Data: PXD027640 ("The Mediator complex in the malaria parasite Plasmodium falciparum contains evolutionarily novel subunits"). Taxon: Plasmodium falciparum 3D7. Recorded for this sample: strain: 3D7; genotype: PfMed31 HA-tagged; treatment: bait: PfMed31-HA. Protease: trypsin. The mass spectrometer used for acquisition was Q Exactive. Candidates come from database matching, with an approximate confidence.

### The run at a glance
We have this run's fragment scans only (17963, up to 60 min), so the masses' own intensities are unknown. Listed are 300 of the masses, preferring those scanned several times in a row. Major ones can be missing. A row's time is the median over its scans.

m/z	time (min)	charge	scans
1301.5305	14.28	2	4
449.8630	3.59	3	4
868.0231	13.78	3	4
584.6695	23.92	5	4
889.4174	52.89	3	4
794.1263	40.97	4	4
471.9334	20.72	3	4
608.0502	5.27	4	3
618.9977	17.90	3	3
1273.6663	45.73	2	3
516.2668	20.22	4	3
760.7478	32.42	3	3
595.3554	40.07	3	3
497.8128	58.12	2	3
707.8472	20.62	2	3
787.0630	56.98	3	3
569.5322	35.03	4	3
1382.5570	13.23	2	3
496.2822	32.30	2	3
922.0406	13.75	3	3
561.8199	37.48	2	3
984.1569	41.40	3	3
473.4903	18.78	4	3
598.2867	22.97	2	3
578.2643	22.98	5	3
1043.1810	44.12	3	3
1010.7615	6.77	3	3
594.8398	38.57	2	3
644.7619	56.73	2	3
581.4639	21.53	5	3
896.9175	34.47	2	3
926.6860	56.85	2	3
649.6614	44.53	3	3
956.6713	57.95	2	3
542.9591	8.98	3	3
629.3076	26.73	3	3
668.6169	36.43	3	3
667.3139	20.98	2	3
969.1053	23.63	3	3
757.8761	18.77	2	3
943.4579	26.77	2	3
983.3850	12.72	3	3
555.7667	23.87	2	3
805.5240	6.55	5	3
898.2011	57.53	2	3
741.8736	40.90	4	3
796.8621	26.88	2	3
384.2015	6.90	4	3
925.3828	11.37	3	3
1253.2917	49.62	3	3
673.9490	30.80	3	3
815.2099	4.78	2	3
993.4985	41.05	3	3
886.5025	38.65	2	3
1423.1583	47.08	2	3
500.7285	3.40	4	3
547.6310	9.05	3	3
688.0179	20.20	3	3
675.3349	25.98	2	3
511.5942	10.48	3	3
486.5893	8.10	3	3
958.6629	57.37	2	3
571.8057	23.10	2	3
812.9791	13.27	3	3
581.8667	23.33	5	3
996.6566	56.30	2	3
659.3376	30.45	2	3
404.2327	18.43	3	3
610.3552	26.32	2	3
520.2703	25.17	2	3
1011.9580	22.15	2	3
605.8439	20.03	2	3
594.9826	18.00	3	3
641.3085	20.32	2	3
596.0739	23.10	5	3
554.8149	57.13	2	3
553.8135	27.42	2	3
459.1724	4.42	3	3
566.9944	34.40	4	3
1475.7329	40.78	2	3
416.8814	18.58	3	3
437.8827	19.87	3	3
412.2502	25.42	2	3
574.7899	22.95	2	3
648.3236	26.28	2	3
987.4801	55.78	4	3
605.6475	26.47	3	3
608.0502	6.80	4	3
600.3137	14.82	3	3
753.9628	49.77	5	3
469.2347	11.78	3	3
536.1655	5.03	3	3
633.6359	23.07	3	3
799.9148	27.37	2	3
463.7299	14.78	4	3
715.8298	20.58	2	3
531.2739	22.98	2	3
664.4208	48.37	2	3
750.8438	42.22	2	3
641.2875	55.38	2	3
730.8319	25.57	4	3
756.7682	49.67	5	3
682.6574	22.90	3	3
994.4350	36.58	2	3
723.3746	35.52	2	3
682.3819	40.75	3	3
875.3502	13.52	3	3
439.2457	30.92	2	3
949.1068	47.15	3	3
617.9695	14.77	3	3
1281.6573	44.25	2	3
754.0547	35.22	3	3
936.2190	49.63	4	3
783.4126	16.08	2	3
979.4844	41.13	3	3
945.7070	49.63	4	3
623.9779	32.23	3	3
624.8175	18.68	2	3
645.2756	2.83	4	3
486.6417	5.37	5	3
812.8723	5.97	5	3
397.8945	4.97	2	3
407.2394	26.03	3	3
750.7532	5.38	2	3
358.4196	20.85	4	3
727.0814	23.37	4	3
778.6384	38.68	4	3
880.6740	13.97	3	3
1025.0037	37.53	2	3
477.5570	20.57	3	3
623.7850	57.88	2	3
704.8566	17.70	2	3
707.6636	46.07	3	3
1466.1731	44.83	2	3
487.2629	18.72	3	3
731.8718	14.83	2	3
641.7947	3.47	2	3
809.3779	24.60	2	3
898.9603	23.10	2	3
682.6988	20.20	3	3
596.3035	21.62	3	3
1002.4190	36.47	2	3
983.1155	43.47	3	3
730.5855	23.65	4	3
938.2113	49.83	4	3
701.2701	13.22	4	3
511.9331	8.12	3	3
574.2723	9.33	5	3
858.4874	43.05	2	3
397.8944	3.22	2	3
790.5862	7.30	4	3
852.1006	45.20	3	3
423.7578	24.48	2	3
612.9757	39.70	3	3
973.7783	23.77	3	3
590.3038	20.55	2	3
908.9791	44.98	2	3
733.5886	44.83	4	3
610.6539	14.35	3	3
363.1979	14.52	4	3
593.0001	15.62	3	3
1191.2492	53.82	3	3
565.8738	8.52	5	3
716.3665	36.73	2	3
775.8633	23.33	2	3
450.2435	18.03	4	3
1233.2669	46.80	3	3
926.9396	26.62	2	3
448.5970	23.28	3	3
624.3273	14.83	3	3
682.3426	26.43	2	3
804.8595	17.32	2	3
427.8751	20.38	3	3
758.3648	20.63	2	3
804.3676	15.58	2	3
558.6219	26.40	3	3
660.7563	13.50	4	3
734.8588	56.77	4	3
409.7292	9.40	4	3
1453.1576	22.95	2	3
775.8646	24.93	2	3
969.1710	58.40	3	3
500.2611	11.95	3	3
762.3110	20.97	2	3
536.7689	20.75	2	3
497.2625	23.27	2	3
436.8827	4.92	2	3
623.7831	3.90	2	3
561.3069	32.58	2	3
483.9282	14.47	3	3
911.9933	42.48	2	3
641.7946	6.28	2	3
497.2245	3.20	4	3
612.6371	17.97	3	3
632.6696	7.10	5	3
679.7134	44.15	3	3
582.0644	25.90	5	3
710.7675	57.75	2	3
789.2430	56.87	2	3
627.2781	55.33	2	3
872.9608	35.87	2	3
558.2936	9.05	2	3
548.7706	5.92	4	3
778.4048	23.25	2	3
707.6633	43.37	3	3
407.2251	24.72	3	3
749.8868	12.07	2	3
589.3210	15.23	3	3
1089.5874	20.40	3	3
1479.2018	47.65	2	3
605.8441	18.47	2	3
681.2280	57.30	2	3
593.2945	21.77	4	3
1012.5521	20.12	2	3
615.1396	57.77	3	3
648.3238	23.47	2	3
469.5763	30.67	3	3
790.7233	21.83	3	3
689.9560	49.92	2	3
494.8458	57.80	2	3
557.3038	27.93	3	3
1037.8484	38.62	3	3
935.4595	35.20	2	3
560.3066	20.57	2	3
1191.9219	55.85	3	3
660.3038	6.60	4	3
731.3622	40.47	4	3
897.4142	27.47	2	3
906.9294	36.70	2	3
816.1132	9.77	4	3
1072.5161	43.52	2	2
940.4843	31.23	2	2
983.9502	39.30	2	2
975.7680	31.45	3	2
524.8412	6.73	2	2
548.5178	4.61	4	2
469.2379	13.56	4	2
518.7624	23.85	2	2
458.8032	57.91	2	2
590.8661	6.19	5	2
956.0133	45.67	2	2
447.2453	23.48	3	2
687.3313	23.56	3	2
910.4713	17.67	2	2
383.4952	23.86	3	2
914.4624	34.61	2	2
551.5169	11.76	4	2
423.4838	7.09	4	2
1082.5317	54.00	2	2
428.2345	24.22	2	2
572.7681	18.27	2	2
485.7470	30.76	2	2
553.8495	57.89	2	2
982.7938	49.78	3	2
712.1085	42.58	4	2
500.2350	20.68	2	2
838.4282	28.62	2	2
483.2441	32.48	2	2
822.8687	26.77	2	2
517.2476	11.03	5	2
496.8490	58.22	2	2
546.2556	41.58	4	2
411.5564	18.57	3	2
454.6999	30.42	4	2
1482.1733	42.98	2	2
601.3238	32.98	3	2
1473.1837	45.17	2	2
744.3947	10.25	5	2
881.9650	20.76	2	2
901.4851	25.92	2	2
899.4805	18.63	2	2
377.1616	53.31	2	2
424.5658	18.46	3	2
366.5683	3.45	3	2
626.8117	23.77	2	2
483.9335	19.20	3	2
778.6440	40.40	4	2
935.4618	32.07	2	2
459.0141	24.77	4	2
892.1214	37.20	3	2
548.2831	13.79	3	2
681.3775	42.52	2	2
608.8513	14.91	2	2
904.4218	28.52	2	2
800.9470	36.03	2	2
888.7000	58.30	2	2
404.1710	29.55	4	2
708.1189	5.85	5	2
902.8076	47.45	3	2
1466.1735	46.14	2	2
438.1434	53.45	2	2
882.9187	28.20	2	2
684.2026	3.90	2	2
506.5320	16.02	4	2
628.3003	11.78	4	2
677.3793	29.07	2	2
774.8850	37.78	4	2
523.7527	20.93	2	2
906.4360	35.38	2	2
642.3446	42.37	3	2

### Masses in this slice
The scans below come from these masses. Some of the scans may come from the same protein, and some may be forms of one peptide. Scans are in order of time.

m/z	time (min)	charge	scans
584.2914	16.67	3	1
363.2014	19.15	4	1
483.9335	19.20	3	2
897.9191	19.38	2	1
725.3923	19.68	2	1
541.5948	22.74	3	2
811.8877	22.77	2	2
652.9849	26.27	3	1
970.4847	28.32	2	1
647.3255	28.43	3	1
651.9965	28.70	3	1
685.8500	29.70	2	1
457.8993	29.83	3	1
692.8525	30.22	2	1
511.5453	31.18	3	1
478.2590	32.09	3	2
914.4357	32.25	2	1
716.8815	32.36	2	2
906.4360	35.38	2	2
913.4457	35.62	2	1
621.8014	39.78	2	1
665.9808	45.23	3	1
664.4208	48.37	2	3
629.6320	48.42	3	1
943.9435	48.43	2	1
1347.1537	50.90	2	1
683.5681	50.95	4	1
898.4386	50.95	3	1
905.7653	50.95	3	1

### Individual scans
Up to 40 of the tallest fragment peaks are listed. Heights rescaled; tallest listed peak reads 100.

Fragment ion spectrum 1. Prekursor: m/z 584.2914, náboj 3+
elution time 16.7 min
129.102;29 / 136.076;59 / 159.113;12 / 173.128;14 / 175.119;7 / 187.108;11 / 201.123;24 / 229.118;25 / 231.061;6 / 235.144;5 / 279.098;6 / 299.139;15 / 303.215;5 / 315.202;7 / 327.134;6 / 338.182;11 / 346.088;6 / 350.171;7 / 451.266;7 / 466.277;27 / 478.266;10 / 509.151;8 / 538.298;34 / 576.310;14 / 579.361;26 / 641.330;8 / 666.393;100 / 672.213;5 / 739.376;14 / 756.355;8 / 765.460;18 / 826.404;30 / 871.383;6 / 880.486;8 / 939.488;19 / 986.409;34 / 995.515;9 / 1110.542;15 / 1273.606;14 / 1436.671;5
Explained peaks:
mz,ion
303.215,y2 +RK
466.277,y3 +Y
579.361,y4 +L
666.393,y5 +S
765.460,y6 +V
880.486,y7 +D
995.515,y8 +D
1110.542,y9 +D
1273.606,y10 +Y
1436.671,y11 +Y
315.202,b3 +KSV
478.266,b4 +Y
641.330,b5 +Y
756.355,b6 +D
871.383,b7 +D
986.409,b8 +D
129.102,y1-H2O
159.113,SV-CO internal
173.128,SL-CO internal
187.108,SV internal
201.123,SL internal
231.061,DD internal
279.098,YD internal
299.139,YY-CO internal
327.134,YY internal
346.088,DDD internal
350.171,SVY internal
509.151,YDDD internal
136.076,immonium Y
Proposed peptide: KSVYYDDDVSLYRK - 0.99

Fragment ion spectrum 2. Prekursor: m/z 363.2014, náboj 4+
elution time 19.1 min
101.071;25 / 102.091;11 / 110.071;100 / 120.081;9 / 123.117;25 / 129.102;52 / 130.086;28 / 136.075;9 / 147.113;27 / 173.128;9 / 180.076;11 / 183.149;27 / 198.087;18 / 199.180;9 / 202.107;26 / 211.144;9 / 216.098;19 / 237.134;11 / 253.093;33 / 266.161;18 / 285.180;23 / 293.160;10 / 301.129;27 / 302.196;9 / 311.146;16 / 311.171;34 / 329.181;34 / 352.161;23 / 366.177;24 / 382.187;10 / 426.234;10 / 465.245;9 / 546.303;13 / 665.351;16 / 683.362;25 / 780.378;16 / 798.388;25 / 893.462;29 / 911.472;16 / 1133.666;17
Explained peaks:
mz,ion
147.113,y1 +K
546.303,y4 +VYH
683.362,y5 +H
798.388,y6 +D
911.472,y7 +I
216.098,b2 +QS
329.181,b3 +L
426.234,b4 +P
129.102,y1-H2O
130.086,y1-NH3
266.161,y2-H2O
780.378,y6-H2O
893.462,y7-H2O
198.087,b2-H2O
311.171,b3-H2O
101.071,a1
183.149,LP-CO internal
211.144,LP internal
237.134,HV internal
253.093,DH internal
301.129,YH internal
352.161,DHV internal
366.177,IDH internal
465.245,IDHV internal
110.071,immonium H
136.075,immonium Y
Proposed peptide: QSLPIIDHVYHK - 0.99

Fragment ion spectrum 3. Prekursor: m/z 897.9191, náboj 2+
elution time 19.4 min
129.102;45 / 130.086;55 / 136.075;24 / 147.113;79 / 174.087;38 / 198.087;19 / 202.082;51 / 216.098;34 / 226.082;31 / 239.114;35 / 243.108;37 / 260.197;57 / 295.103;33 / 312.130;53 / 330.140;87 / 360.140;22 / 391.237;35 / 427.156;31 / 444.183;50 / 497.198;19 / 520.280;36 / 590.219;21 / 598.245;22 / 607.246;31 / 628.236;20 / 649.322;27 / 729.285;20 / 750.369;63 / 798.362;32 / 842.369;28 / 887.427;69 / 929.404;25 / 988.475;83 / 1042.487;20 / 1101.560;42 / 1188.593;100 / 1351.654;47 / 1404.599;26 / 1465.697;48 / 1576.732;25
Explained peaks:
mz,ion
147.113,y1 +K
260.197,y2 +I
391.237,y3 +M
520.280,y4 +E
649.322,y5 +E
750.369,y6 +T
887.427,y7 +H
988.475,y8 +T
1101.560,y9 +L
1188.593,y10 +S
1351.654,y11 +Y
1465.697,y12 +N
202.082,b2 +NS
330.140,b3 +Q
444.183,b4 +N
607.246,b5 +Y
1404.599,b12
129.102,y1-H2O
130.086,y1-NH3
1576.732,y13-NH3
312.130,b3-H2O
427.156,b4-NH3
590.219,b5-NH3
174.087,a2
198.087,SQ-H2O internal
216.098,SQ internal
239.114,TH internal
243.108,QN internal
360.140,TEE internal
497.198,HTEE internal
136.075,immonium Y
Proposed peptide: NSQNYSLTHTEEMIK - 0.99

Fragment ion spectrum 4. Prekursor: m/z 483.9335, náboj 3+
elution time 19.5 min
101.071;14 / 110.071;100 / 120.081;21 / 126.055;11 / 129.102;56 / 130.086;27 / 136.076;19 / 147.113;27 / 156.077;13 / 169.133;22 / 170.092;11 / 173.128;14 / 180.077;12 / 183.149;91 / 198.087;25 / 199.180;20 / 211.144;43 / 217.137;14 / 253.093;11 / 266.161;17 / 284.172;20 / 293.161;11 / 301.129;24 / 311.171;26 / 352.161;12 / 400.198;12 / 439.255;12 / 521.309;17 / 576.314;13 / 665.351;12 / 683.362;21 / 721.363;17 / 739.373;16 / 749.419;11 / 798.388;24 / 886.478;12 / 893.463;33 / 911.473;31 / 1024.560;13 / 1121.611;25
Same neutral mass as scan 2, at another charge and at about the same time. Shared peaks include that scan's y1, y5, y6 and y7.
Explained peaks:
mz,ion
147.113,y1 +K
284.172,y2 +H
683.362,y5 +HVY
798.388,y6 +D
911.473,y7 +I
1024.560,y8 +I
1121.611,y9 +P
129.102,y1-H2O
130.086,y1-NH3
266.161,y2-H2O
893.463,y7-H2O
198.087,b2-H2O
311.171,b3-H2O
521.309,b5-H2O
749.419,b7-H2O
886.478,b8-H2O
101.071,a1
183.149,LP-CO internal
211.144,LP internal
253.093,DH internal
301.129,YH internal
352.161,DHV internal
400.198,HVY internal
439.255,PIID internal
576.314,PIIDH internal
110.071,immonium H
136.076,immonium Y
Proposed peptide: QSLPIIDHVYHK - 0.99

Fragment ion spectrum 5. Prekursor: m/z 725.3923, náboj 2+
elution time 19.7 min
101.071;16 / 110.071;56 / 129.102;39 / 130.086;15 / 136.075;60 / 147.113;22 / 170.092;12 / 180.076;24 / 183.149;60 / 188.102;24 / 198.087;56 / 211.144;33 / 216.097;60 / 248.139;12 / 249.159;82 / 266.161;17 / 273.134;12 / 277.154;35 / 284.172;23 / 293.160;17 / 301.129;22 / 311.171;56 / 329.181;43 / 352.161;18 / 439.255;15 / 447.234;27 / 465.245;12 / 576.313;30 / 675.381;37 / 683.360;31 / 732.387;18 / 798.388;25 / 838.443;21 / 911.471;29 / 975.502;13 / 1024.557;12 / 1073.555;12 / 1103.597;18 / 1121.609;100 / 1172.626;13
The same neutral mass as scan 2, at another charge. The peaks in common include scan 2's b2, b3, y1, y5, y6 and y7.
Explained peaks:
mz,ion
147.113,y1 +K
284.172,y2 +H
447.234,y3 +Y
683.360,y5 +HV
798.388,y6 +D
911.471,y7 +I
1024.557,y8 +I
1121.609,y9 +P
216.097,b2 +QS
329.181,b3 +L
129.102,y1-H2O
130.086,y1-NH3
266.161,y2-H2O
1103.597,y9-H2O
198.087,b2-H2O
311.171,b3-H2O
101.071,a1
188.102,a2
183.149,LP-CO internal
211.144,LP internal
273.134,YH-CO internal
301.129,YH internal
352.161,DHV internal
439.255,PIID internal
465.245,IDHV internal
576.313,PIIDH internal
675.381,PIIDHV internal
110.071,immonium H
136.075,immonium Y
Proposed peptide: QSLPIIDHVYHK - 0.99

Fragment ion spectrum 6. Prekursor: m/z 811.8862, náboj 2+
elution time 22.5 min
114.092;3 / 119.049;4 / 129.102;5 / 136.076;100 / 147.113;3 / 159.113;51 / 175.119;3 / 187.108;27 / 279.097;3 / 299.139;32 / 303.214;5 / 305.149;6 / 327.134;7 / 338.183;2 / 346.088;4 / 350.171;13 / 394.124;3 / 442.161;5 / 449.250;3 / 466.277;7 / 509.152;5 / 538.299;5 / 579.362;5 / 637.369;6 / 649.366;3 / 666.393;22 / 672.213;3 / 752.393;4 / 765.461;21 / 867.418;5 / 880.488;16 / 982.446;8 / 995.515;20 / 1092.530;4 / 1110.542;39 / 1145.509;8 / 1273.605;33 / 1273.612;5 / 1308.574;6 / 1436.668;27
Relative to scan 1, the neutral mass is about 128.09 Da lighter. The peaks in common include that scan's y4, y5, y6, y7, y8, y9, y10 and y11. Shifted by that mass: that scan's b3 to 187.108 (b2 here), b4 to 350.171 (b3 here).
Explained peaks:
mz,ion
147.113,y1 +K
303.214,y2 +R
466.277,y3 +Y
579.362,y4 +L
666.393,y5 +S
765.461,y6 +V
880.488,y7 +D
995.515,y8 +D
1110.542,y9 +D
1273.605,y10 +Y
1436.668,y11 +Y
187.108,b2 +SV
350.171,b3 +Y
129.102,y1-H2O
449.250,y3-NH3
649.366,y5-NH3
1092.530,y9-H2O
159.113,a2
279.097,YD internal
299.139,YY-CO internal
327.134,YY internal
346.088,DDD internal
394.124,YDD internal
442.161,YYD internal
509.152,YDDD internal
136.076,immonium Y
Proposed peptide: SVYYDDDVSLYRK - 0.99

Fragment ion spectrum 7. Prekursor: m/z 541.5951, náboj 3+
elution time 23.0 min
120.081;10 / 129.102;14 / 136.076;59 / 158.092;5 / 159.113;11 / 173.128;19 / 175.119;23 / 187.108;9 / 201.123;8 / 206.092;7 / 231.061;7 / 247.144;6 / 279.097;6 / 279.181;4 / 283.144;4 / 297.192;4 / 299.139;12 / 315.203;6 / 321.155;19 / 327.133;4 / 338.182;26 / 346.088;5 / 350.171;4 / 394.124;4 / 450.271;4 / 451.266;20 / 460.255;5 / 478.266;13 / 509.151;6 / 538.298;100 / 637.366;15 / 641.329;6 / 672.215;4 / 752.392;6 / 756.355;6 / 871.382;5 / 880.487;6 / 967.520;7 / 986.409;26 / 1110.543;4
Relative to scan 1, the neutral mass is about 128.09 Da lighter. Recurring here: that scan's b3, b4, b5, b6, b7 and b8. Shifted by that mass: scan 1's y3 to 338.182 (y2 here), y4 to 451.266 (y3 here), y5 to 538.298 (y4 here), y6 to 637.366 (y5 here), y7 to 752.392 (y6 here).
Explained peaks:
mz,ion
175.119,y1 +R
338.182,y2 +Y
451.266,y3 +L
538.298,y4 +S
637.366,y5 +V
752.392,y6 +D
315.203,b3 +KSV
478.266,b4 +Y
641.329,b5 +Y
756.355,b6 +D
871.382,b7 +D
986.409,b8 +D
158.092,y1-NH3
321.155,y2-NH3
297.192,b3-H2O
460.255,b4-H2O
450.271,a4
159.113,SV-CO internal
173.128,SL-CO internal
187.108,SV internal
201.123,SL internal
231.061,DD internal
279.097,YD internal
299.139,YY-CO internal
327.133,YY internal
346.088,DDD internal
350.171,SVY internal
394.124,YDD internal
509.151,YDDD internal
136.076,immonium Y
Proposed peptide: KSVYYDDDVSLYR - 0.99

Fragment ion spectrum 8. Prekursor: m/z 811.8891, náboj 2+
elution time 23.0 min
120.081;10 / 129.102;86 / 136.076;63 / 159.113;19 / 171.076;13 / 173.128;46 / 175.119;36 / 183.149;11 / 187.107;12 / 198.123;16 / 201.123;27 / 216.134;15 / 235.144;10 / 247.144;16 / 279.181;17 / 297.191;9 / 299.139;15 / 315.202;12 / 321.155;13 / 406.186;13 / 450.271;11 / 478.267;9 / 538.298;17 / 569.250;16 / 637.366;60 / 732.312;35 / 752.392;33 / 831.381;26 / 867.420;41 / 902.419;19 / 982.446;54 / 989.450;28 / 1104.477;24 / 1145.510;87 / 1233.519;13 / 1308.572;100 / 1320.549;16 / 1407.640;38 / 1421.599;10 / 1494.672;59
Same neutral mass as scan 7, in a different charge state and at about the same time. The peaks in common include scan 7's b3, b4, y1, y4, y5 and y6.
Explained peaks:
mz,ion
175.119,y1 +R
538.298,y4 +SLY
637.366,y5 +V
752.392,y6 +D
867.420,y7 +D
982.446,y8 +D
1145.510,y9 +Y
1308.572,y10 +Y
1407.640,y11 +V
1494.672,y12 +S
216.134,b2 +KS
315.202,b3 +V
478.267,b4 +Y
321.155,y2-NH3
198.123,b2-H2O
297.191,b3-H2O
450.271,a4
159.113,SV-CO internal
173.128,SL-CO internal
187.107,SV internal
201.123,SL internal
136.076,immonium Y
Proposed peptide: KSVYYDDDVSLYR - 0.99

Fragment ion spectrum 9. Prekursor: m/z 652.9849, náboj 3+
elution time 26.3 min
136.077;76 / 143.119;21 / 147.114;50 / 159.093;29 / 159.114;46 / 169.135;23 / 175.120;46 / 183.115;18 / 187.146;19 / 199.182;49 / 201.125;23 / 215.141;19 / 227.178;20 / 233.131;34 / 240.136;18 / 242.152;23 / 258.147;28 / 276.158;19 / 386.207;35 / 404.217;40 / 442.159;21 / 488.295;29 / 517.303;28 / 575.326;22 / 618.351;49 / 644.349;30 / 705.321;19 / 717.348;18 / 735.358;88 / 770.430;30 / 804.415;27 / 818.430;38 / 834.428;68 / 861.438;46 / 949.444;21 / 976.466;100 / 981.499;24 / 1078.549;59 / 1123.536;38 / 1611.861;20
Explained peaks:
mz,ion
147.114,y1 +K
276.158,y2 +E
404.217,y3 +Q
517.303,y4 +I
618.351,y5 +T
804.415,y7 +GE
861.438,y8 +G
976.466,y9 +N[+0.9840]
1123.536,y10 +F
488.295,b4
575.326,b5 +S
735.358,b6 +C[+57.0215]
834.428,b7 +V
981.499,b8 +F
258.147,y2-H2O
386.207,y3-H2O
717.348,b6-H2O
770.430,b7-CH4SO
187.146,TI-CO internal
215.141,TI internal
242.152,IQ internal
Proposed peptide: KLM[+15.9949]VSC[+57.0215]VFN[+0.9840]GGETIQEK - 0.90

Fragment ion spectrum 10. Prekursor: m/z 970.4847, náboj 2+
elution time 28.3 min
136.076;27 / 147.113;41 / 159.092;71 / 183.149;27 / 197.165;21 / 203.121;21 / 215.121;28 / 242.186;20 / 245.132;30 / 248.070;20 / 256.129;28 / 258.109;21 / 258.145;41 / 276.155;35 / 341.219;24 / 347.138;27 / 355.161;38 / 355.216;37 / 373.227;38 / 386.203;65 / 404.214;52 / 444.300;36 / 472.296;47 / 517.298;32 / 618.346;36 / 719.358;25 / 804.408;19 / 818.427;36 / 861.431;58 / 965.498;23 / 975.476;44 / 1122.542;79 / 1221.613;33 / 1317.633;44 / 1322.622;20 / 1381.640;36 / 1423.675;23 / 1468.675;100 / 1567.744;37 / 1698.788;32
Relative to scan 9, this peptide measures about 16.98 Da lighter. Recurring here: scan 9's y1, y2, y3, y4, y5, y7 and y8.
Explained peaks:
mz,ion
147.113,y1 +K
276.155,y2 +E
404.214,y3 +Q
517.298,y4 +I
618.346,y5 +T
804.408,y7 +GE
861.431,y8 +G
975.476,y9 +N
1122.542,y10 +F
1221.613,y11 +V
1381.640,y12 +C[+57.0215]
1468.675,y13 +S
1567.744,y14 +V
1698.788,y15 +M
242.186,b2 +KL
373.227,b3 +M
472.296,b4 +V
719.358,b6 +SC[+57.0215]
818.427,b7 +V
965.498,b8 +F
1322.622,b12
1423.675,b13 +T
258.145,y2-H2O
386.203,y3-H2O
355.216,b3-H2O
444.300,a4
245.132,LM internal
248.070,SC[+57.0215] internal
258.109,QE internal
347.138,VSC[+57.0215] internal
Proposed peptide: KLMVSC[+57.0215]VFNGGETIQEK - 0.99

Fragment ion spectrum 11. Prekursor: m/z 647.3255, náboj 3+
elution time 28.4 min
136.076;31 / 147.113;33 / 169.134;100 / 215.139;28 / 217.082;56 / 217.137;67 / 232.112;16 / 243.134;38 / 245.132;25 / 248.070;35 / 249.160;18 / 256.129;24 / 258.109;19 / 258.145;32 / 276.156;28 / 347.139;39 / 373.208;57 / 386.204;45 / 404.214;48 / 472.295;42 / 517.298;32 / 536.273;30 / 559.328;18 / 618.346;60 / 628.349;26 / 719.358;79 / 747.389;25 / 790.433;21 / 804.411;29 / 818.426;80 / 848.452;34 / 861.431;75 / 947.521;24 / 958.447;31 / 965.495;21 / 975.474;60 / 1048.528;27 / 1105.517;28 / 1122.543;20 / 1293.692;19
Same neutral mass as scan 10, at another charge and at about the same time. The peaks in common include that scan's y2, y3, y4, y5, y7, y8, y9 and y10.
Explained peaks:
mz,ion
147.113,y1 +K
276.156,y2 +E
404.214,y3 +Q
517.298,y4 +I
618.346,y5 +T
747.389,y6 +E
804.411,y7 +G
861.431,y8 +G
975.474,y9 +N
1122.543,y10 +F
472.295,b4
559.328,b5 +S
719.358,b6 +C[+57.0215]
818.426,b7 +V
965.495,b8 +F
258.145,y2-H2O
386.204,y3-H2O
958.447,y9-NH3
1105.517,y10-NH3
790.433,a7
215.139,TI internal
217.137,LM-CO internal
245.132,LM internal
248.070,SC[+57.0215] internal
258.109,QE internal
347.139,VSC[+57.0215] internal
Proposed peptide: KLMVSC[+57.0215]VFNGGETIQEK - 0.99

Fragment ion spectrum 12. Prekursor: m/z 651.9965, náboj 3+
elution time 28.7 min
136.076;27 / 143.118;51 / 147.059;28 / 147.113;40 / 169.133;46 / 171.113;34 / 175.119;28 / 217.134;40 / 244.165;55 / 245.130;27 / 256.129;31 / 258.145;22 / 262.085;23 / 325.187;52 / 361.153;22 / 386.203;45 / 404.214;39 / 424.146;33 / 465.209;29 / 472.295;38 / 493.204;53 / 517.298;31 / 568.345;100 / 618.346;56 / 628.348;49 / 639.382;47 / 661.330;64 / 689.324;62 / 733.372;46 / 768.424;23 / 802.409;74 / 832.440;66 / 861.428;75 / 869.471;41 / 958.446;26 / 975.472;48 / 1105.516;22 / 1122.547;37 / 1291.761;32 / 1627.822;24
Relative to scan 10, the neutral mass is about 14.01 Da heavier. Shared peaks include that scan's b4, y1, y3, y4, y5, y8, y9 and y10. Shifted by that mass: that scan's b6 to 733.372, b7 to 832.440.
Explained peaks:
mz,ion
147.113,y1 +K
404.214,y3 +QE
517.298,y4 +I
618.346,y5 +T
861.428,y8 +GGE
975.472,y9 +N
1122.547,y10 +F
472.295,b4
733.372,b6 +SC[+71.0371]
832.440,b7 +V
258.145,y2-H2O
386.203,y3-H2O
958.446,y9-NH3
1105.516,y10-NH3
689.324,y12-H2O++
361.153,VSC[+71.0371] internal
Proposed peptide: KLMVSC[+71.0371]VFNGGETIQEK - 0.75

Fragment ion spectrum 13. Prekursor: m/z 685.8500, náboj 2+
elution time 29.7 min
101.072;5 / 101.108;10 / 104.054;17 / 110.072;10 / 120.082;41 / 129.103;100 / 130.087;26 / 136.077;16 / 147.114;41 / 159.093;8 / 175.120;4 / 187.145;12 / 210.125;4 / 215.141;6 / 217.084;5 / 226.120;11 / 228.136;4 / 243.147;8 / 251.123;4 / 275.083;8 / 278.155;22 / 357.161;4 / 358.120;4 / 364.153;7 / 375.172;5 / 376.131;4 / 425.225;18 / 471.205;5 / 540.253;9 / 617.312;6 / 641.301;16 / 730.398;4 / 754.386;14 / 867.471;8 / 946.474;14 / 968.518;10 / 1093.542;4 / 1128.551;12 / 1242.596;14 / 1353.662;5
Explained peaks:
mz,ion
147.114,y1 +K
278.155,y2 +M
425.225,y3 +F
540.253,y4 +D
641.301,y5 +T
754.386,y6 +L
867.471,y7 +L
968.518,y8 +T
1128.551,y9 +C[+57.0215]
1242.596,y10 +N
243.147,b2 +KN
617.312,b5 +C[+57.0215]TL
730.398,b6 +L
946.474,b8 +TD
1093.542,b9 +F
129.103,y1-H2O
130.087,y1-NH3
226.120,b2-NH3
101.108,a1
187.145,TL-CO internal
215.141,TL internal
217.084,TD internal
275.083,NC[+57.0215] internal
357.161,C[+57.0215]TL-H2O internal
358.120,NC[+57.0215]T-H2O internal
364.153,TDF internal
375.172,C[+57.0215]TL internal
376.131,NC[+57.0215]T internal
104.054,immonium M
120.082,immonium F
Proposed peptide: KNC[+57.0215]TLLTDFMK - 0.90

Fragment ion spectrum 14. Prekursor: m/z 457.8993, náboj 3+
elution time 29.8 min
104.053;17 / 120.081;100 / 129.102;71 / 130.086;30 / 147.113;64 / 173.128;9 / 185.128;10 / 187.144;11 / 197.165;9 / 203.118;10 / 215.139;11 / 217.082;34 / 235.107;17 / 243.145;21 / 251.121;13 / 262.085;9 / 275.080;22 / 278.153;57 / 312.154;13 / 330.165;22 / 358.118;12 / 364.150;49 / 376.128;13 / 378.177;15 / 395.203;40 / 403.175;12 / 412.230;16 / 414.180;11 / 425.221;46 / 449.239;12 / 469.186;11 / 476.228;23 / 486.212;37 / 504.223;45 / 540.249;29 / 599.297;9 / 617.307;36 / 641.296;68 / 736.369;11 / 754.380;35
Explained peaks:
mz,ion
147.113,y1 +K
278.153,y2 +M
425.221,y3 +F
540.249,y4 +D
641.296,y5 +T
754.380,y6 +L
243.145,b2 +KN
403.175,b3 +C[+57.0215]
504.223,b4 +T
617.307,b5 +L
129.102,y1-H2O
130.086,y1-NH3
736.369,y6-H2O
486.212,b4-H2O
599.297,b5-H2O
476.228,a4
187.144,TL-CO internal
215.139,TL internal
217.082,TD internal
262.085,C[+57.0215]T internal
275.080,NC[+57.0215] internal
312.154,LTD-H2O internal
330.165,LTD internal
358.118,NC[+57.0215]T-H2O internal
364.150,TDF internal
376.128,NC[+57.0215]T internal
104.053,immonium M
120.081,immonium F
Proposed peptide: KNC[+57.0215]TLLTDFMK at M+1 - 0.99

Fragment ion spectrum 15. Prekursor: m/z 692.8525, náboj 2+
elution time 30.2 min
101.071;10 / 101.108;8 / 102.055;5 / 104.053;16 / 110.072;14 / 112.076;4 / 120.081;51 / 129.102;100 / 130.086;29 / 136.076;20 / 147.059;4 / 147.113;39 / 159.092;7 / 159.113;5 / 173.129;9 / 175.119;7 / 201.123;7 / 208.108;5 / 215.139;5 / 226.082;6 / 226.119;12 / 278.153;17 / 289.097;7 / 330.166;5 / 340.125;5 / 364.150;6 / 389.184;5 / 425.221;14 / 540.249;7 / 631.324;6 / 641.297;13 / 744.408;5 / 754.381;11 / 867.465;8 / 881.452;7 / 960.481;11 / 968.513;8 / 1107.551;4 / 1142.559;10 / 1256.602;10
Compared with scan 13, this peptide measures about 14.00 Da heavier. Recurring here: that scan's y1, y2, y3, y4, y5, y6, y7 and y8. Moved by the same mass: that scan's b5 to 631.324, b6 to 744.408, b8 to 960.481, b9 to 1107.551, y9 to 1142.559.
Explained peaks:
mz,ion
147.113,y1 +K
278.153,y2 +M
425.221,y3 +F
540.249,y4 +D
641.297,y5 +T
754.381,y6 +L
867.465,y7 +L
968.513,y8 +T
1142.559,y9 +C[+71.0371]
1256.602,y10 +N
631.324,b5
744.408,b6 +L
960.481,b8 +TD
1107.551,b9 +F
129.102,y1-H2O
130.086,y1-NH3
226.119,b2-NH3
101.108,a1
215.139,TL internal
289.097,NC[+71.0371] internal
330.166,LTD internal
364.150,TDF internal
389.184,C[+71.0371]TL internal
104.053,immonium M
120.081,immonium F
Proposed peptide: KNC[+71.0371]TLLTDFMK - 0.90

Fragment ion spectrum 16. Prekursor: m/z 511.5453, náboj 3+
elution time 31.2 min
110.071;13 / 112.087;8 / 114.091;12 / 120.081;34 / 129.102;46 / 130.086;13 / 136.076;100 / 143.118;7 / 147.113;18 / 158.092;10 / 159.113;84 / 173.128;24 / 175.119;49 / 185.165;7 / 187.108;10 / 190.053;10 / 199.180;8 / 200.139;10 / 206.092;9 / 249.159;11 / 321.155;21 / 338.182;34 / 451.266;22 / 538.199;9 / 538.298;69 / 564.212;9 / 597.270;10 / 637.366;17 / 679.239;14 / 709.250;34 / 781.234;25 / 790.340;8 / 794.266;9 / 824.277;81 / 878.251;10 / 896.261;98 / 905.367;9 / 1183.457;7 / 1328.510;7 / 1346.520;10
Compared with scan 6, this peptide measures about 90.14 Da lighter. Shared peaks include scan 6's b2. Shifted by that mass: that scan's y8 to 905.367 (y7 here), y10 to 1183.457 (y9 here), y11 to 1346.520 (y10 here).
Explained peaks:
mz,ion
175.119,y1 +R
338.182,y2 +Y
451.266,y3 +L
538.298,y4 +S
637.366,y5 +V
905.367,y7 +D[+37.9469]D
1183.457,y9 +YD
1346.520,y10 +Y
187.108,b2 +SV
781.234,b6
896.261,b7 +D
158.092,y1-NH3
321.155,y2-NH3
1328.510,y10-H2O
878.251,b7-H2O
159.113,a2
112.087,immonium R-NH3
136.076,immonium Y
Proposed peptide: SVYYDDDVSLYR with a calcium ion in place of two protons (+37.947 Da); the site is not settled - 0.90

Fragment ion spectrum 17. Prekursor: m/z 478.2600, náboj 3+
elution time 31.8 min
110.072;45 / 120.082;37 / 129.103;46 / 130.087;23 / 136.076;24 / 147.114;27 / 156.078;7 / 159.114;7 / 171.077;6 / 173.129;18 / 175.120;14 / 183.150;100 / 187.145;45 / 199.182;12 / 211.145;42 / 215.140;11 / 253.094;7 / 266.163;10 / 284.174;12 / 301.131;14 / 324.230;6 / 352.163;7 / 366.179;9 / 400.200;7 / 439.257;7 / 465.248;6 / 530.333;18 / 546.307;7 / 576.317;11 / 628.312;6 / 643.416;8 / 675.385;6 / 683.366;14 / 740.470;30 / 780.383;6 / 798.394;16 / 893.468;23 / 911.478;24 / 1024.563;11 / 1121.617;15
Relative to scan 5, the neutral mass is about 17.01 Da lighter. The peaks in common include that scan's y1, y2, y5, y6, y7, y8 and y9.
Explained peaks:
mz,ion
147.114,y1 +K
284.174,y2 +H
546.307,y4 +VY
683.366,y5 +H
798.394,y6 +D
911.478,y7 +I
1024.563,y8 +I
1121.617,y9 +P
129.103,y1-H2O
130.087,y1-NH3
266.163,y2-H2O
780.383,y6-H2O
893.468,y7-H2O
171.077,a2
324.230,LPI internal
352.163,DHV internal
366.179,IDH internal
400.200,HVY internal
439.257,PIID internal
465.248,IDHV internal
576.317,PIIDH internal
675.385,PIIDHV internal
110.072,immonium H
136.076,immonium Y
Proposed peptide: [-17.0265]-QSLPIIDHVYHK - 0.90

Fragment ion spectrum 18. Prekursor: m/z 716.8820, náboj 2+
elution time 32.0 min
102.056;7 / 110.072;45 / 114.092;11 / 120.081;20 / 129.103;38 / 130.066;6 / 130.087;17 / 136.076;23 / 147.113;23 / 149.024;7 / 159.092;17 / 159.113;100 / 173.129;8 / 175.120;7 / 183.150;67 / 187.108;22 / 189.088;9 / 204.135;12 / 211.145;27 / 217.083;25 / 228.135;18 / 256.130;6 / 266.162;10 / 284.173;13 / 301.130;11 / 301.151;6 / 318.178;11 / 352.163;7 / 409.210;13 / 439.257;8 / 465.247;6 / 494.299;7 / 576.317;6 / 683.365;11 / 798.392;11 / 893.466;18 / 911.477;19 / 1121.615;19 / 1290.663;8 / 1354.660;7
Same neutral mass as scan 17, at another charge and at about the same time. Recurring here: that scan's y1, y2, y5, y6, y7 and y9.
Explained peaks:
mz,ion
147.113,y1 +K
284.173,y2 +H
683.365,y5 +HVY
798.392,y6 +D
911.477,y7 +I
1121.615,y9 +PI
409.210,b4
129.103,y1-H2O
130.087,y1-NH3
266.162,y2-H2O
893.466,y7-H2O
352.163,DHV internal
439.257,PIID internal
465.247,IDHV internal
576.317,PIIDH internal
110.072,immonium H
136.076,immonium Y
Proposed peptide: [-17.0265]-QSLPIIDHVYHK - 0.99

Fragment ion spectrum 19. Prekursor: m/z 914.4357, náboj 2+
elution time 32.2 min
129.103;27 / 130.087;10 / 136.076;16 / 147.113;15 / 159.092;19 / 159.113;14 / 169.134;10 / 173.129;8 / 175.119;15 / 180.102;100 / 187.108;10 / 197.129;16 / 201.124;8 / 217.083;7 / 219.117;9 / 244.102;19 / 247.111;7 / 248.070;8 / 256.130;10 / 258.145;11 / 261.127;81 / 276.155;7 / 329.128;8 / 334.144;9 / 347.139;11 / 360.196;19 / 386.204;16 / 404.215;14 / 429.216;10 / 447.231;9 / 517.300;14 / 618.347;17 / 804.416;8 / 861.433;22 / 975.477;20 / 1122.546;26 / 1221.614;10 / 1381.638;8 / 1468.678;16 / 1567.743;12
Against scan 11, this peptide measures about 112.10 Da lighter. Recurring here: that scan's y2, y3, y4, y5, y7, y8, y9 and y10. Moved by the same mass: scan 11's b4 to 360.196 (b3 here), b5 to 447.231 (b4 here).
Explained peaks:
mz,ion
147.113,y1 +K
276.155,y2 +E
404.215,y3 +Q
517.300,y4 +I
618.347,y5 +T
804.416,y7 +GE
861.433,y8 +G
975.477,y9 +N
1122.546,y10 +F
1221.614,y11 +V
1381.638,y12 +C[+57.0215]
1468.678,y13 +S
1567.743,y14 +V
261.127,b2 +LM[+15.9949]
360.196,b3 +V
447.231,b4 +S
129.103,y1-H2O
130.087,y1-NH3
258.145,y2-H2O
386.204,y3-H2O
197.129,b2-CH4SO
429.216,b4-H2O
159.113,VS-CO internal
187.108,VS internal
219.117,M[+15.9949]V-CO internal
247.111,M[+15.9949]V internal
248.070,SC[+57.0215] internal
329.128,VSC[+57.0215]-H2O internal
334.144,M[+15.9949]VS internal
347.139,VSC[+57.0215] internal
Proposed peptide: LM[+15.9949]VSC[+57.0215]VFNGGETIQEK - 0.99

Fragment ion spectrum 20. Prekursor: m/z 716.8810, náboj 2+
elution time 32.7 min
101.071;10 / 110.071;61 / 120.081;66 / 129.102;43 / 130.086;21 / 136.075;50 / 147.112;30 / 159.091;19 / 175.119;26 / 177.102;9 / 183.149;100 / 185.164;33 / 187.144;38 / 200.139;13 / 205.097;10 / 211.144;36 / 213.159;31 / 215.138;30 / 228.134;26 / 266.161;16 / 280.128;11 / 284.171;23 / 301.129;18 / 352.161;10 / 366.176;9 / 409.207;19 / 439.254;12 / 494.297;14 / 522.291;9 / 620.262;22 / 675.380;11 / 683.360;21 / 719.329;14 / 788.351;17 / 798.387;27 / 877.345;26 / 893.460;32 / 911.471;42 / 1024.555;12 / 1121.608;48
The same precursor as scan 18. Shared peaks include that scan's b4, y1, y2, y5, y6, y7 and y9.
Explained peaks:
mz,ion
147.112,y1 +K
284.171,y2 +H
683.360,y5 +HVY
798.387,y6 +D
911.471,y7 +I
1024.555,y8 +I
1121.608,y9 +P
409.207,b4
522.291,b5 +I
129.102,y1-H2O
130.086,y1-NH3
266.161,y2-H2O
893.460,y7-H2O
494.297,a5
352.161,DHV internal
366.176,IDH internal
439.254,PIID internal
675.380,PIIDHV internal
101.071,immonium Q
110.071,immonium H
136.075,immonium Y
Proposed peptide: [-17.0265]-QSLPIIDHVYHK - 0.99

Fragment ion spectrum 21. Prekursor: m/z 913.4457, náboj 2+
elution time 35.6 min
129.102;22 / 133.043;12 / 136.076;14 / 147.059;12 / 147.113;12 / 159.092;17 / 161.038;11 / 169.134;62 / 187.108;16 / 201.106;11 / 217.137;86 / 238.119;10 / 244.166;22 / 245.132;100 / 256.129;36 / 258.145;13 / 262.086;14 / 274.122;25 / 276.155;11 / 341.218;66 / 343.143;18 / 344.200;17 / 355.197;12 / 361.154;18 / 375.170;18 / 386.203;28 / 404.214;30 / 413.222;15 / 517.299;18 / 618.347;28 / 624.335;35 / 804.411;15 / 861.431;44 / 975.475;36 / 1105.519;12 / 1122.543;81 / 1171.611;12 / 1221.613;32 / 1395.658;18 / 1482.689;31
Against scan 19, this peptide measures about 1.98 Da lighter. The peaks in common include that scan's y3, y4, y5, y7, y8, y9, y10 and y11.
Explained peaks:
mz,ion
147.113,y1 +K
276.155,y2 +E
404.214,y3 +Q
517.299,y4 +I
618.347,y5 +T
804.411,y7 +GE
861.431,y8 +G
975.475,y9 +N
1122.543,y10 +F
1221.613,y11 +V
1395.658,y12 +C[+71.0371]
1482.689,y13 +S
245.132,b2 +LM
344.200,b3 +V
129.102,y1-H2O
258.145,y2-H2O
386.203,y3-H2O
1105.519,y10-NH3
413.222,b4-H2O
217.137,a2
187.108,VS internal
262.086,SC[+71.0371] internal
274.122,C[+71.0371]V internal
343.143,VSC[+71.0371]-H2O internal
361.154,VSC[+71.0371] internal
Proposed peptide: LMVSC[+71.0371]VFNGGETIQEK - 0.90

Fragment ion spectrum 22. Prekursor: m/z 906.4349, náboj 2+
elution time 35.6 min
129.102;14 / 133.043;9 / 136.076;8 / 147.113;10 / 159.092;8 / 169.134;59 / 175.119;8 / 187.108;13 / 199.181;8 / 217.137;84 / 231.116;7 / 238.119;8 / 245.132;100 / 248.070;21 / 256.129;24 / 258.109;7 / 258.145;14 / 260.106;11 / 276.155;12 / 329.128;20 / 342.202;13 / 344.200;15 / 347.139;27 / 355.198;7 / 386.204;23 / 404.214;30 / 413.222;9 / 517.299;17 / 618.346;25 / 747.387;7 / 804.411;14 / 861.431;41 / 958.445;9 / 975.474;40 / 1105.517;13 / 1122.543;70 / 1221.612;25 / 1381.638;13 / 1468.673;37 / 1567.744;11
Relative to scan 21, the neutral mass is about 14.02 Da lighter. Recurring here: that scan's y3, y4, y5, y7, y8, y9, y10 and y11. Moved by the same mass: that scan's y12 to 1381.638, y13 to 1468.673.
Explained peaks:
mz,ion
147.113,y1 +K
276.155,y2 +E
404.214,y3 +Q
517.299,y4 +I
618.346,y5 +T
747.387,y6 +E
804.411,y7 +G
861.431,y8 +G
975.474,y9 +N
1122.543,y10 +F
1221.612,y11 +V
1381.638,y12 +C[+57.0215]
1468.673,y13 +S
1567.744,y14 +V
245.132,b2 +LM
344.200,b3 +V
129.102,y1-H2O
258.145,y2-H2O
386.204,y3-H2O
958.445,y9-NH3
1105.517,y10-NH3
413.222,b4-H2O
217.137,a2
187.108,VS internal
231.116,MV internal
248.070,SC[+57.0215] internal
258.109,QE internal
260.106,C[+57.0215]V internal
329.128,VSC[+57.0215]-H2O internal
347.139,VSC[+57.0215] internal
133.043,immonium C(cam)
Proposed peptide: LMVSC[+57.0215]VFNGGETIQEK - 0.99

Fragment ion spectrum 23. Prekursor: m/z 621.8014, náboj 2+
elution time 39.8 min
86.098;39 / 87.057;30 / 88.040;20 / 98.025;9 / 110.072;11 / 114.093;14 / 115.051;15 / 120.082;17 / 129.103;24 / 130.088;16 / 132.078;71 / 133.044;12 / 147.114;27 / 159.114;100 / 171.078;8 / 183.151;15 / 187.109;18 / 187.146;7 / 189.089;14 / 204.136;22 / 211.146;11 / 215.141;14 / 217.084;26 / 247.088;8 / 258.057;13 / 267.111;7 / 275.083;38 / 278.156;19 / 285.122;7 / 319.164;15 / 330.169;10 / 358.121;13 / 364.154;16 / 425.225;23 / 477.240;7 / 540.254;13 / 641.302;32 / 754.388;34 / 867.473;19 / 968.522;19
Against scan 13, the neutral mass is about 128.10 Da lighter. Shared peaks include that scan's y1, y2, y3, y4, y5, y6, y7 and y8.
Explained peaks:
mz,ion
147.114,y1 +K
278.156,y2 +M
425.225,y3 +F
540.254,y4 +D
641.302,y5 +T
754.388,y6 +L
867.473,y7 +L
968.522,y8 +T
275.083,b2 +NC[+57.0215]
129.103,y1-H2O
130.088,y1-NH3
258.057,b2-NH3
358.121,b3-H2O
87.057,a1
247.088,a2
187.146,TL-CO internal
189.089,TD-CO internal
215.141,TL internal
217.084,TD internal
330.169,LTD internal
364.154,TDF internal
477.240,LTDF internal
86.098,immonium L/I
88.040,immonium D
120.082,immonium F
133.044,immonium C(cam)
Proposed peptide: NC[+57.0215]TLLTDFMK - 0.90

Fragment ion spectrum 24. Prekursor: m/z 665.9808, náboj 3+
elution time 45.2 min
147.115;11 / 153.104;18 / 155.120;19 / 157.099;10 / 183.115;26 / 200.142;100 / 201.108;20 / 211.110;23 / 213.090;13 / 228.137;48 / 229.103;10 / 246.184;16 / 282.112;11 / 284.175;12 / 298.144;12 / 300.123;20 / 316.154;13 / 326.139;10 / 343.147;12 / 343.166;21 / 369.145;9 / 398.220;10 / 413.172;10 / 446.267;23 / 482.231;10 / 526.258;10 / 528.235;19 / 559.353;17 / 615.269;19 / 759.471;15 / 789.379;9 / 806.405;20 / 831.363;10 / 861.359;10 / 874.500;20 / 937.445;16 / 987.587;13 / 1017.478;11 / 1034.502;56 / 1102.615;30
Explained peaks:
mz,ion
147.115,y1 +K
284.175,y2 +H
398.220,y3 +N
806.405,y6 +NFF
937.445,y7 +M
1034.502,y8 +P
300.123,b3 +SPD
615.269,b6 +SLD
789.379,y6-NH3
1017.478,y8-NH3
282.112,b3-H2O
369.145,b4-H2O
482.231,b5-H2O
831.363,b8-H2O
157.099,a2
298.144,DSL-H2O internal
316.154,DSL internal
343.147,PMN internal
528.235,PDSLD internal
Proposed peptide: SPDSLDFSIPMNFFNHK - 0.99

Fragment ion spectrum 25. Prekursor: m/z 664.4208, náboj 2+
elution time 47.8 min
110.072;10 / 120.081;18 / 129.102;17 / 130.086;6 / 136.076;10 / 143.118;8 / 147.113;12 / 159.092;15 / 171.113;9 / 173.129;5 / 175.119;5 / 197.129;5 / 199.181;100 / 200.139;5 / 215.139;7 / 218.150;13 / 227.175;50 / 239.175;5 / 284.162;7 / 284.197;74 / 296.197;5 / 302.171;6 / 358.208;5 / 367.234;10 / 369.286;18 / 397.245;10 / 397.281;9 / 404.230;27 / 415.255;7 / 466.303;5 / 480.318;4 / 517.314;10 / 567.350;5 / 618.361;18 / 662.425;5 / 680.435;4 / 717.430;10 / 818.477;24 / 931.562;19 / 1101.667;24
Explained peaks:
mz,ion
147.113,y1 +K
218.150,y2 +A
404.230,y3 +W
517.314,y4 +L
618.361,y5 +T
717.430,y6 +V
818.477,y7 +T
931.562,y8 +L
1101.667,y10 +GL
227.175,b2 +IL
284.197,b3 +G
397.281,b4 +L
129.102,y1-H2O
130.086,y1-NH3
200.139,y2-H2O
199.181,a2
369.286,a4
143.118,LG-CO internal
171.113,LG internal
197.129,LT-H2O internal
215.139,LT internal
284.162,TVT-H2O internal
302.171,TVT internal
415.255,LTVT internal
159.092,immonium W
Proposed peptide: ILGLLTVTLWAK - 0.99

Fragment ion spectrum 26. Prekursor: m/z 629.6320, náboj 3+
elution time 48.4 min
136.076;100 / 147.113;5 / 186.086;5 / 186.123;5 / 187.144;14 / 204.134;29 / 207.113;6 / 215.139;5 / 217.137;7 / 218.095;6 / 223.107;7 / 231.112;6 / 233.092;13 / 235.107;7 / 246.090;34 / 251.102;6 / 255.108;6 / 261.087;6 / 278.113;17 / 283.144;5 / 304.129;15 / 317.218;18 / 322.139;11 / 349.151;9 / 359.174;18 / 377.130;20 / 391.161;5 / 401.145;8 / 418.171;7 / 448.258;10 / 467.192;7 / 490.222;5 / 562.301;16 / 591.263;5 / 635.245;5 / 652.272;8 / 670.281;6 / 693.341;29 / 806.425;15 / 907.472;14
Explained peaks:
mz,ion
147.113,y1 +K
204.134,y2 +G
317.218,y3 +I
448.258,y4 +M
562.301,y5 +N
693.341,y6 +M
806.425,y7 +L
907.472,y8 +T
278.113,b2 +YN
349.151,b3 +A
670.281,b6 +SYA
186.123,y2-H2O
261.087,b2-NH3
418.171,b4-H2O
652.272,b6-H2O
186.086,NA internal
187.144,TL-CO internal
207.113,YA-CO internal
215.139,TL internal
218.095,MN-CO internal
223.107,SY-CO internal
233.092,SY-H2O internal
235.107,YA internal
246.090,MN internal
251.102,SY internal
304.129,ASY-H2O internal
322.139,ASY internal
359.174,LMN internal
377.130,MNM internal
136.076,immonium Y
Proposed peptide: YNASYAYFTLMNMIGK - 0.99

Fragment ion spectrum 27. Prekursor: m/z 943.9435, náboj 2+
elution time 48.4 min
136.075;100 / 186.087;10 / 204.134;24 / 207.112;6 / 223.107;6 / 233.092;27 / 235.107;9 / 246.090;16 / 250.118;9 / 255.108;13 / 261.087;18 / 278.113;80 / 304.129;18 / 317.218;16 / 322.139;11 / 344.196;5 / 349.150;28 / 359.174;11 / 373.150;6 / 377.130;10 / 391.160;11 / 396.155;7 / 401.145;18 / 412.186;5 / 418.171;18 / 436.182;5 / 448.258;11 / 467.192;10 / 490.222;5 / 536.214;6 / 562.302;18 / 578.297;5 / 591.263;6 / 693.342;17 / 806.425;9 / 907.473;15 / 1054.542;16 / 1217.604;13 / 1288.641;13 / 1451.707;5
The same neutral mass as scan 26, at another charge and at about the same time. Recurring here: scan 26's b3, y2, y3, y4, y5, y6, y7 and y8.
Explained peaks:
mz,ion
204.134,y2 +GK
317.218,y3 +I
448.258,y4 +M
562.302,y5 +N
693.342,y6 +M
806.425,y7 +L
907.473,y8 +T
1054.542,y9 +F
1217.604,y10 +Y
1288.641,y11 +A
1451.707,y12 +Y
278.113,b2 +YN
349.150,b3 +A
436.182,b4 +S
261.087,b2-NH3
418.171,b4-H2O
250.118,a2
186.087,NA internal
207.112,YA-CO internal
235.107,YA internal
246.090,MN internal
304.129,ASY-H2O internal
322.139,ASY internal
359.174,LMN internal
377.130,MNM internal
412.186,YFT internal
136.075,immonium Y
Proposed peptide: YNASYAYFTLMNMIGK - 0.99

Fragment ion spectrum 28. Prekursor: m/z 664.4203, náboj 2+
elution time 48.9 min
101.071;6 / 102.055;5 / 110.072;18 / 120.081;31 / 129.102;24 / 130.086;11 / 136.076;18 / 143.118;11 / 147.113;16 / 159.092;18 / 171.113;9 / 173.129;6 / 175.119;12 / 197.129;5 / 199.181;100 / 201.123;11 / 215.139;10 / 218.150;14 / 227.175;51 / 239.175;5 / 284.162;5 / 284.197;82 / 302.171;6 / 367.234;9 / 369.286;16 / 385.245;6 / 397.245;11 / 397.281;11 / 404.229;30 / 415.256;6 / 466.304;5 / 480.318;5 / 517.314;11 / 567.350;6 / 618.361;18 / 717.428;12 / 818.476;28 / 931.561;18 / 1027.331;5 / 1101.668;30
Same precursor as scan 25. Recurring here: that scan's y2, y3, y4, y5, y6, y7, y8 and y10.
Explained peaks:
mz,ion
147.113,y1 +K
218.150,y2 +A
404.229,y3 +W
517.314,y4 +L
618.361,y5 +T
717.428,y6 +V
818.476,y7 +T
931.561,y8 +L
1101.668,y10 +GL
227.175,b2 +IL
284.197,b3 +G
397.281,b4 +L
129.102,y1-H2O
130.086,y1-NH3
201.123,y2-NH3
199.181,a2
369.286,a4
143.118,LG-CO internal
171.113,LG internal
197.129,LT-H2O internal
215.139,LT internal
284.162,TVT-H2O internal
302.171,TVT internal
385.245,GLLT internal
415.256,LTVT internal
159.092,immonium W
Proposed peptide: ILGLLTVTLWAK - 0.99

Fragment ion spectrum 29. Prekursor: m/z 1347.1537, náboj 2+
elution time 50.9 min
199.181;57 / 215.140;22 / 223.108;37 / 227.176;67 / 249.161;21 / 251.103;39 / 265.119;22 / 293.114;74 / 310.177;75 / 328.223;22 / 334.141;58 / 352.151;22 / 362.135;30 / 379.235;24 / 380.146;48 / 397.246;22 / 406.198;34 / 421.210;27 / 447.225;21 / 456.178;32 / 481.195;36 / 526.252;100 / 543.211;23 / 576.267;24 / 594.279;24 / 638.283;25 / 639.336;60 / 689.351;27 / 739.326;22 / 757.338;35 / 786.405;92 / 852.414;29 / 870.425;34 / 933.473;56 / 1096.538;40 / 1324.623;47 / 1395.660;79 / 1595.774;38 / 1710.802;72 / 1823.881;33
Explained peaks:
mz,ion
310.177,y2 +YK
526.252,y4 +SE
639.336,y5 +L
786.405,y6 +F
933.473,y7 +F
1096.538,y8 +Y
1324.623,y10 +NN
1395.660,y11 +A
1595.774,y13 +SI
1710.802,y14 +D
1823.881,y15 +I
227.176,b2 +LL
328.223,b3 +T
870.425,b7
421.210,y3-H2O
397.246,b4-H2O
689.351,b6-H2O
852.414,b7-H2O
199.181,a2
215.140,LT internal
223.108,SY-CO internal
251.103,SY internal
265.119,YE-CO internal
293.114,YE internal
334.141,TSY-H2O internal
352.151,TSY internal
362.135,SYE-H2O internal
380.146,SYE internal
406.198,EYI internal
456.178,YEY internal
481.195,TSYE internal
543.211,SYEY internal
Proposed peptide: LLTSYEYIDSIANNYFFLSEYK - 0.99

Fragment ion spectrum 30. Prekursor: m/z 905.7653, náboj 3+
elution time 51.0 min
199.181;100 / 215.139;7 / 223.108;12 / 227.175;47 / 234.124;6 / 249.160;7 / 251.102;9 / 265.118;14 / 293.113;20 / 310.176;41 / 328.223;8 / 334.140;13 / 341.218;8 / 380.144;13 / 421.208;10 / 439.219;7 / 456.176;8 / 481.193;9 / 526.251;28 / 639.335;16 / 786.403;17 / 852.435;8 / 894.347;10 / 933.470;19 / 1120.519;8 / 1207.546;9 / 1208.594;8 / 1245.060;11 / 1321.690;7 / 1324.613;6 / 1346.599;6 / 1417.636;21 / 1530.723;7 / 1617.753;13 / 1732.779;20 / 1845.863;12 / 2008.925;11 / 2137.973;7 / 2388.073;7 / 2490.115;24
Relative to scan 29, this peptide measures about 21.98 Da heavier. Recurring here: that scan's b2, b3, y2, y4, y5, y6, y7 and y10. Moved by the same mass: that scan's y14 to 1732.779, y15 to 1845.863.
Explained peaks:
mz,ion
310.176,y2 +YK
439.219,y3 +E
526.251,y4 +S
639.335,y5 +L
786.403,y6 +F
933.470,y7 +F
1324.613,y10 +NNY
1732.779,y14
1845.863,y15 +I
2008.925,y16 +Y
2137.973,y17 +E
2388.073,y19 +SY
1245.060,y20++ +T
227.175,b2 +LL
328.223,b3 +T
1120.519,b9
1207.546,b10 +S
421.208,y3-H2O
199.181,a2
215.139,LT internal
223.108,SY-CO internal
251.102,SY internal
265.118,YE-CO internal
293.113,YE internal
380.144,SYE internal
456.176,YEY internal
481.193,TSYE internal
Proposed peptide: LLTSYEYIDSIANNYFFLSEYK, carrying a sodium ion in place of a proton (+21.982 Da) at an undetermined site - 0.90

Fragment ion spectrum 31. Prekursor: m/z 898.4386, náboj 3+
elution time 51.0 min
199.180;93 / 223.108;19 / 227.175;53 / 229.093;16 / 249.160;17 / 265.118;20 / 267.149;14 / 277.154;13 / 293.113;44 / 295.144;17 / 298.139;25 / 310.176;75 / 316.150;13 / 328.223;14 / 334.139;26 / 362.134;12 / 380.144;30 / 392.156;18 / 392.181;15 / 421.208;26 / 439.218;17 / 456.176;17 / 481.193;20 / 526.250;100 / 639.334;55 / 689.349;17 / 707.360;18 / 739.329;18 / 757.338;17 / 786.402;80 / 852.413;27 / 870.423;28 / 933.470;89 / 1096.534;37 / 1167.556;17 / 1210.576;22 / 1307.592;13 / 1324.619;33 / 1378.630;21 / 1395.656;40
Same neutral mass as scan 29, at another charge and at about the same time. Shared peaks include scan 29's y2, y4, y5, y6, y7, y8, y10 and y11.
Explained peaks:
mz,ion
310.176,y2 +YK
439.218,y3 +E
526.250,y4 +S
639.334,y5 +L
786.402,y6 +F
933.470,y7 +F
1096.534,y8 +Y
1210.576,y9 +N
1324.619,y10 +N
1395.656,y11 +A
227.175,b2 +LL
328.223,b3 +T
707.360,b6 +SYE
870.423,b7 +Y
421.208,y3-H2O
1307.592,y10-NH3
1378.630,y11-NH3
689.349,b6-H2O
852.413,b7-H2O
1167.556,b10-H2O
199.180,a2
229.093,NN internal
249.160,YI-CO internal
265.118,YE-CO internal
267.149,FF-CO internal
277.154,YI internal
293.113,YE internal
295.144,FF internal
298.139,IDS-H2O internal
316.150,IDS internal
362.134,SYE-H2O internal
380.144,SYE internal
392.156,NNY internal
392.181,YID internal
456.176,YEY internal
481.193,TSYE internal
Proposed peptide: LLTSYEYIDSIANNYFFLSEYK - 0.99

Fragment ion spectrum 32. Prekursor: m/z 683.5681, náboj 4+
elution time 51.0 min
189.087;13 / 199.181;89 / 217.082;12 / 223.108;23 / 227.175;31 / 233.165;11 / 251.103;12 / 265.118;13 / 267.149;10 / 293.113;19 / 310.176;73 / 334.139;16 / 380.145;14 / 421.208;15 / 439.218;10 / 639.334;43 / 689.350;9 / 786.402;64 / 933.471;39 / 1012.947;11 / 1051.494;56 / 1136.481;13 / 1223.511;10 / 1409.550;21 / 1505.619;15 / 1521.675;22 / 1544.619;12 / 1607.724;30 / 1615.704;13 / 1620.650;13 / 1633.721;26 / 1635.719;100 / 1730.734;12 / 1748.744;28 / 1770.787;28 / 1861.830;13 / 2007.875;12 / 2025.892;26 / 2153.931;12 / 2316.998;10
Relative to scan 31, the neutral mass is about 37.95 Da heavier. Recurring here: scan 31's b2, y2, y3, y5, y6 and y7.
Explained peaks:
mz,ion
310.176,y2 +YK
439.218,y3 +E
639.334,y5 +LS
786.402,y6 +F
933.471,y7 +F
1748.744,y14
1861.830,y15 +I
1012.947,y16++ +Y
2153.931,y17 +E
2316.998,y18 +Y
227.175,b2 +LL
1136.481,b9
1223.511,b10 +S
1521.675,b13 +IAN
1635.719,b14 +N
421.208,y3-H2O
1730.734,y14-H2O
2007.875,y16-NH3
689.350,b6-H2O
199.181,a2
1607.724,a14
189.087,TS internal
217.082,SE internal
223.108,SY-CO internal
251.103,SY internal
265.118,YE-CO internal
293.113,YE internal
380.145,SYE internal
Proposed peptide: LLTSYEYIDSIANNYFFLSEYK and a calcium ion in place of two protons (+37.947 Da), position not fixed by the fragments - 0.90

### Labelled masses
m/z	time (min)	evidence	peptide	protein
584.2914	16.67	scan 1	KSVYYDDDVSLYRK	RhopH2
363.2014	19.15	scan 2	QSLPIIDHVYHK	RhopH2
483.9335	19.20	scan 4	QSLPIIDHVYHK	RhopH2
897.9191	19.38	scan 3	NSQNYSLTHTEEMIK	RhopH2
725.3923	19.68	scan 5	QSLPIIDHVYHK	RhopH2
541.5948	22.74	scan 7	KSVYYDDDVSLYR	RhopH2
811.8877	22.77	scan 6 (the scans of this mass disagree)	SVYYDDDVSLYRK	RhopH2
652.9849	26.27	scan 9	KLM[+15.9949]VSC[+57.0215]VFN[+0.9840]GGETIQEK	RhopH2
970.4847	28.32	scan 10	KLMVSC[+57.0215]VFNGGETIQEK	RhopH2
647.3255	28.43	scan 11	KLMVSC[+57.0215]VFNGGETIQEK	RhopH2
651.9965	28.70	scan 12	KLMVSC[+71.0371]VFNGGETIQEK (uncertain)	RhopH2, if the peptide is right
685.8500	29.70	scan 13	KNC[+57.0215]TLLTDFMK	RhopH2
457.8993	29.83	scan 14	KNC[+57.0215]TLLTDFMK at M+1	RhopH2
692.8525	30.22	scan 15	KNC[+71.0371]TLLTDFMK	RhopH2
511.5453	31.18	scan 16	SVYYDDDVSLYR with a calcium ion in place of two protons (+37.947 Da); the site is not settled	RhopH2
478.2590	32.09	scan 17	[-17.0265]-QSLPIIDHVYHK	RhopH2
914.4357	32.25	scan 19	LM[+15.9949]VSC[+57.0215]VFNGGETIQEK	RhopH2
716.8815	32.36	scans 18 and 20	[-17.0265]-QSLPIIDHVYHK	RhopH2
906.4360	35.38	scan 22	LMVSC[+57.0215]VFNGGETIQEK	RhopH2
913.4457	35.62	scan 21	LMVSC[+71.0371]VFNGGETIQEK	RhopH2
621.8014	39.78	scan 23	NC[+57.0215]TLLTDFMK	RhopH2
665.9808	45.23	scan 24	SPDSLDFSIPMNFFNHK	RhopH2
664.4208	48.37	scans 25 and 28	ILGLLTVTLWAK	RhopH2
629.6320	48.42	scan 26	YNASYAYFTLMNMIGK	RhopH2
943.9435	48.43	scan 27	YNASYAYFTLMNMIGK	RhopH2
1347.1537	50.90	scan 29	LLTSYEYIDSIANNYFFLSEYK	RhopH2
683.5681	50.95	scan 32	LLTSYEYIDSIANNYFFLSEYK with a calcium ion in place of two protons (+37.947 Da); the site is not settled	RhopH2
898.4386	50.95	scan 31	LLTSYEYIDSIANNYFFLSEYK	RhopH2
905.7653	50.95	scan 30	LLTSYEYIDSIANNYFFLSEYK and a sodium ion in place of a proton (+21.982 Da), position not fixed by the fragments	RhopH2

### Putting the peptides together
- Scans 1, 2, 3, 4, 5, 6, 7, 8, 9, 10, 11, 13, 14, 15, 16, 17, 18, 19, 20, 21, 22, 23, 24, 25, 26, 27, 28, 29, 30, 31 and 32: 14 peptides of High molecular weight rhoptry protein 2 (RhopH2, C0H571). These scans cover residues 615-631, 644-665, 713-728, 771-782, 789-799, 803-829 and 833-862 of its 1378 residues. Scan 12 may belong here too.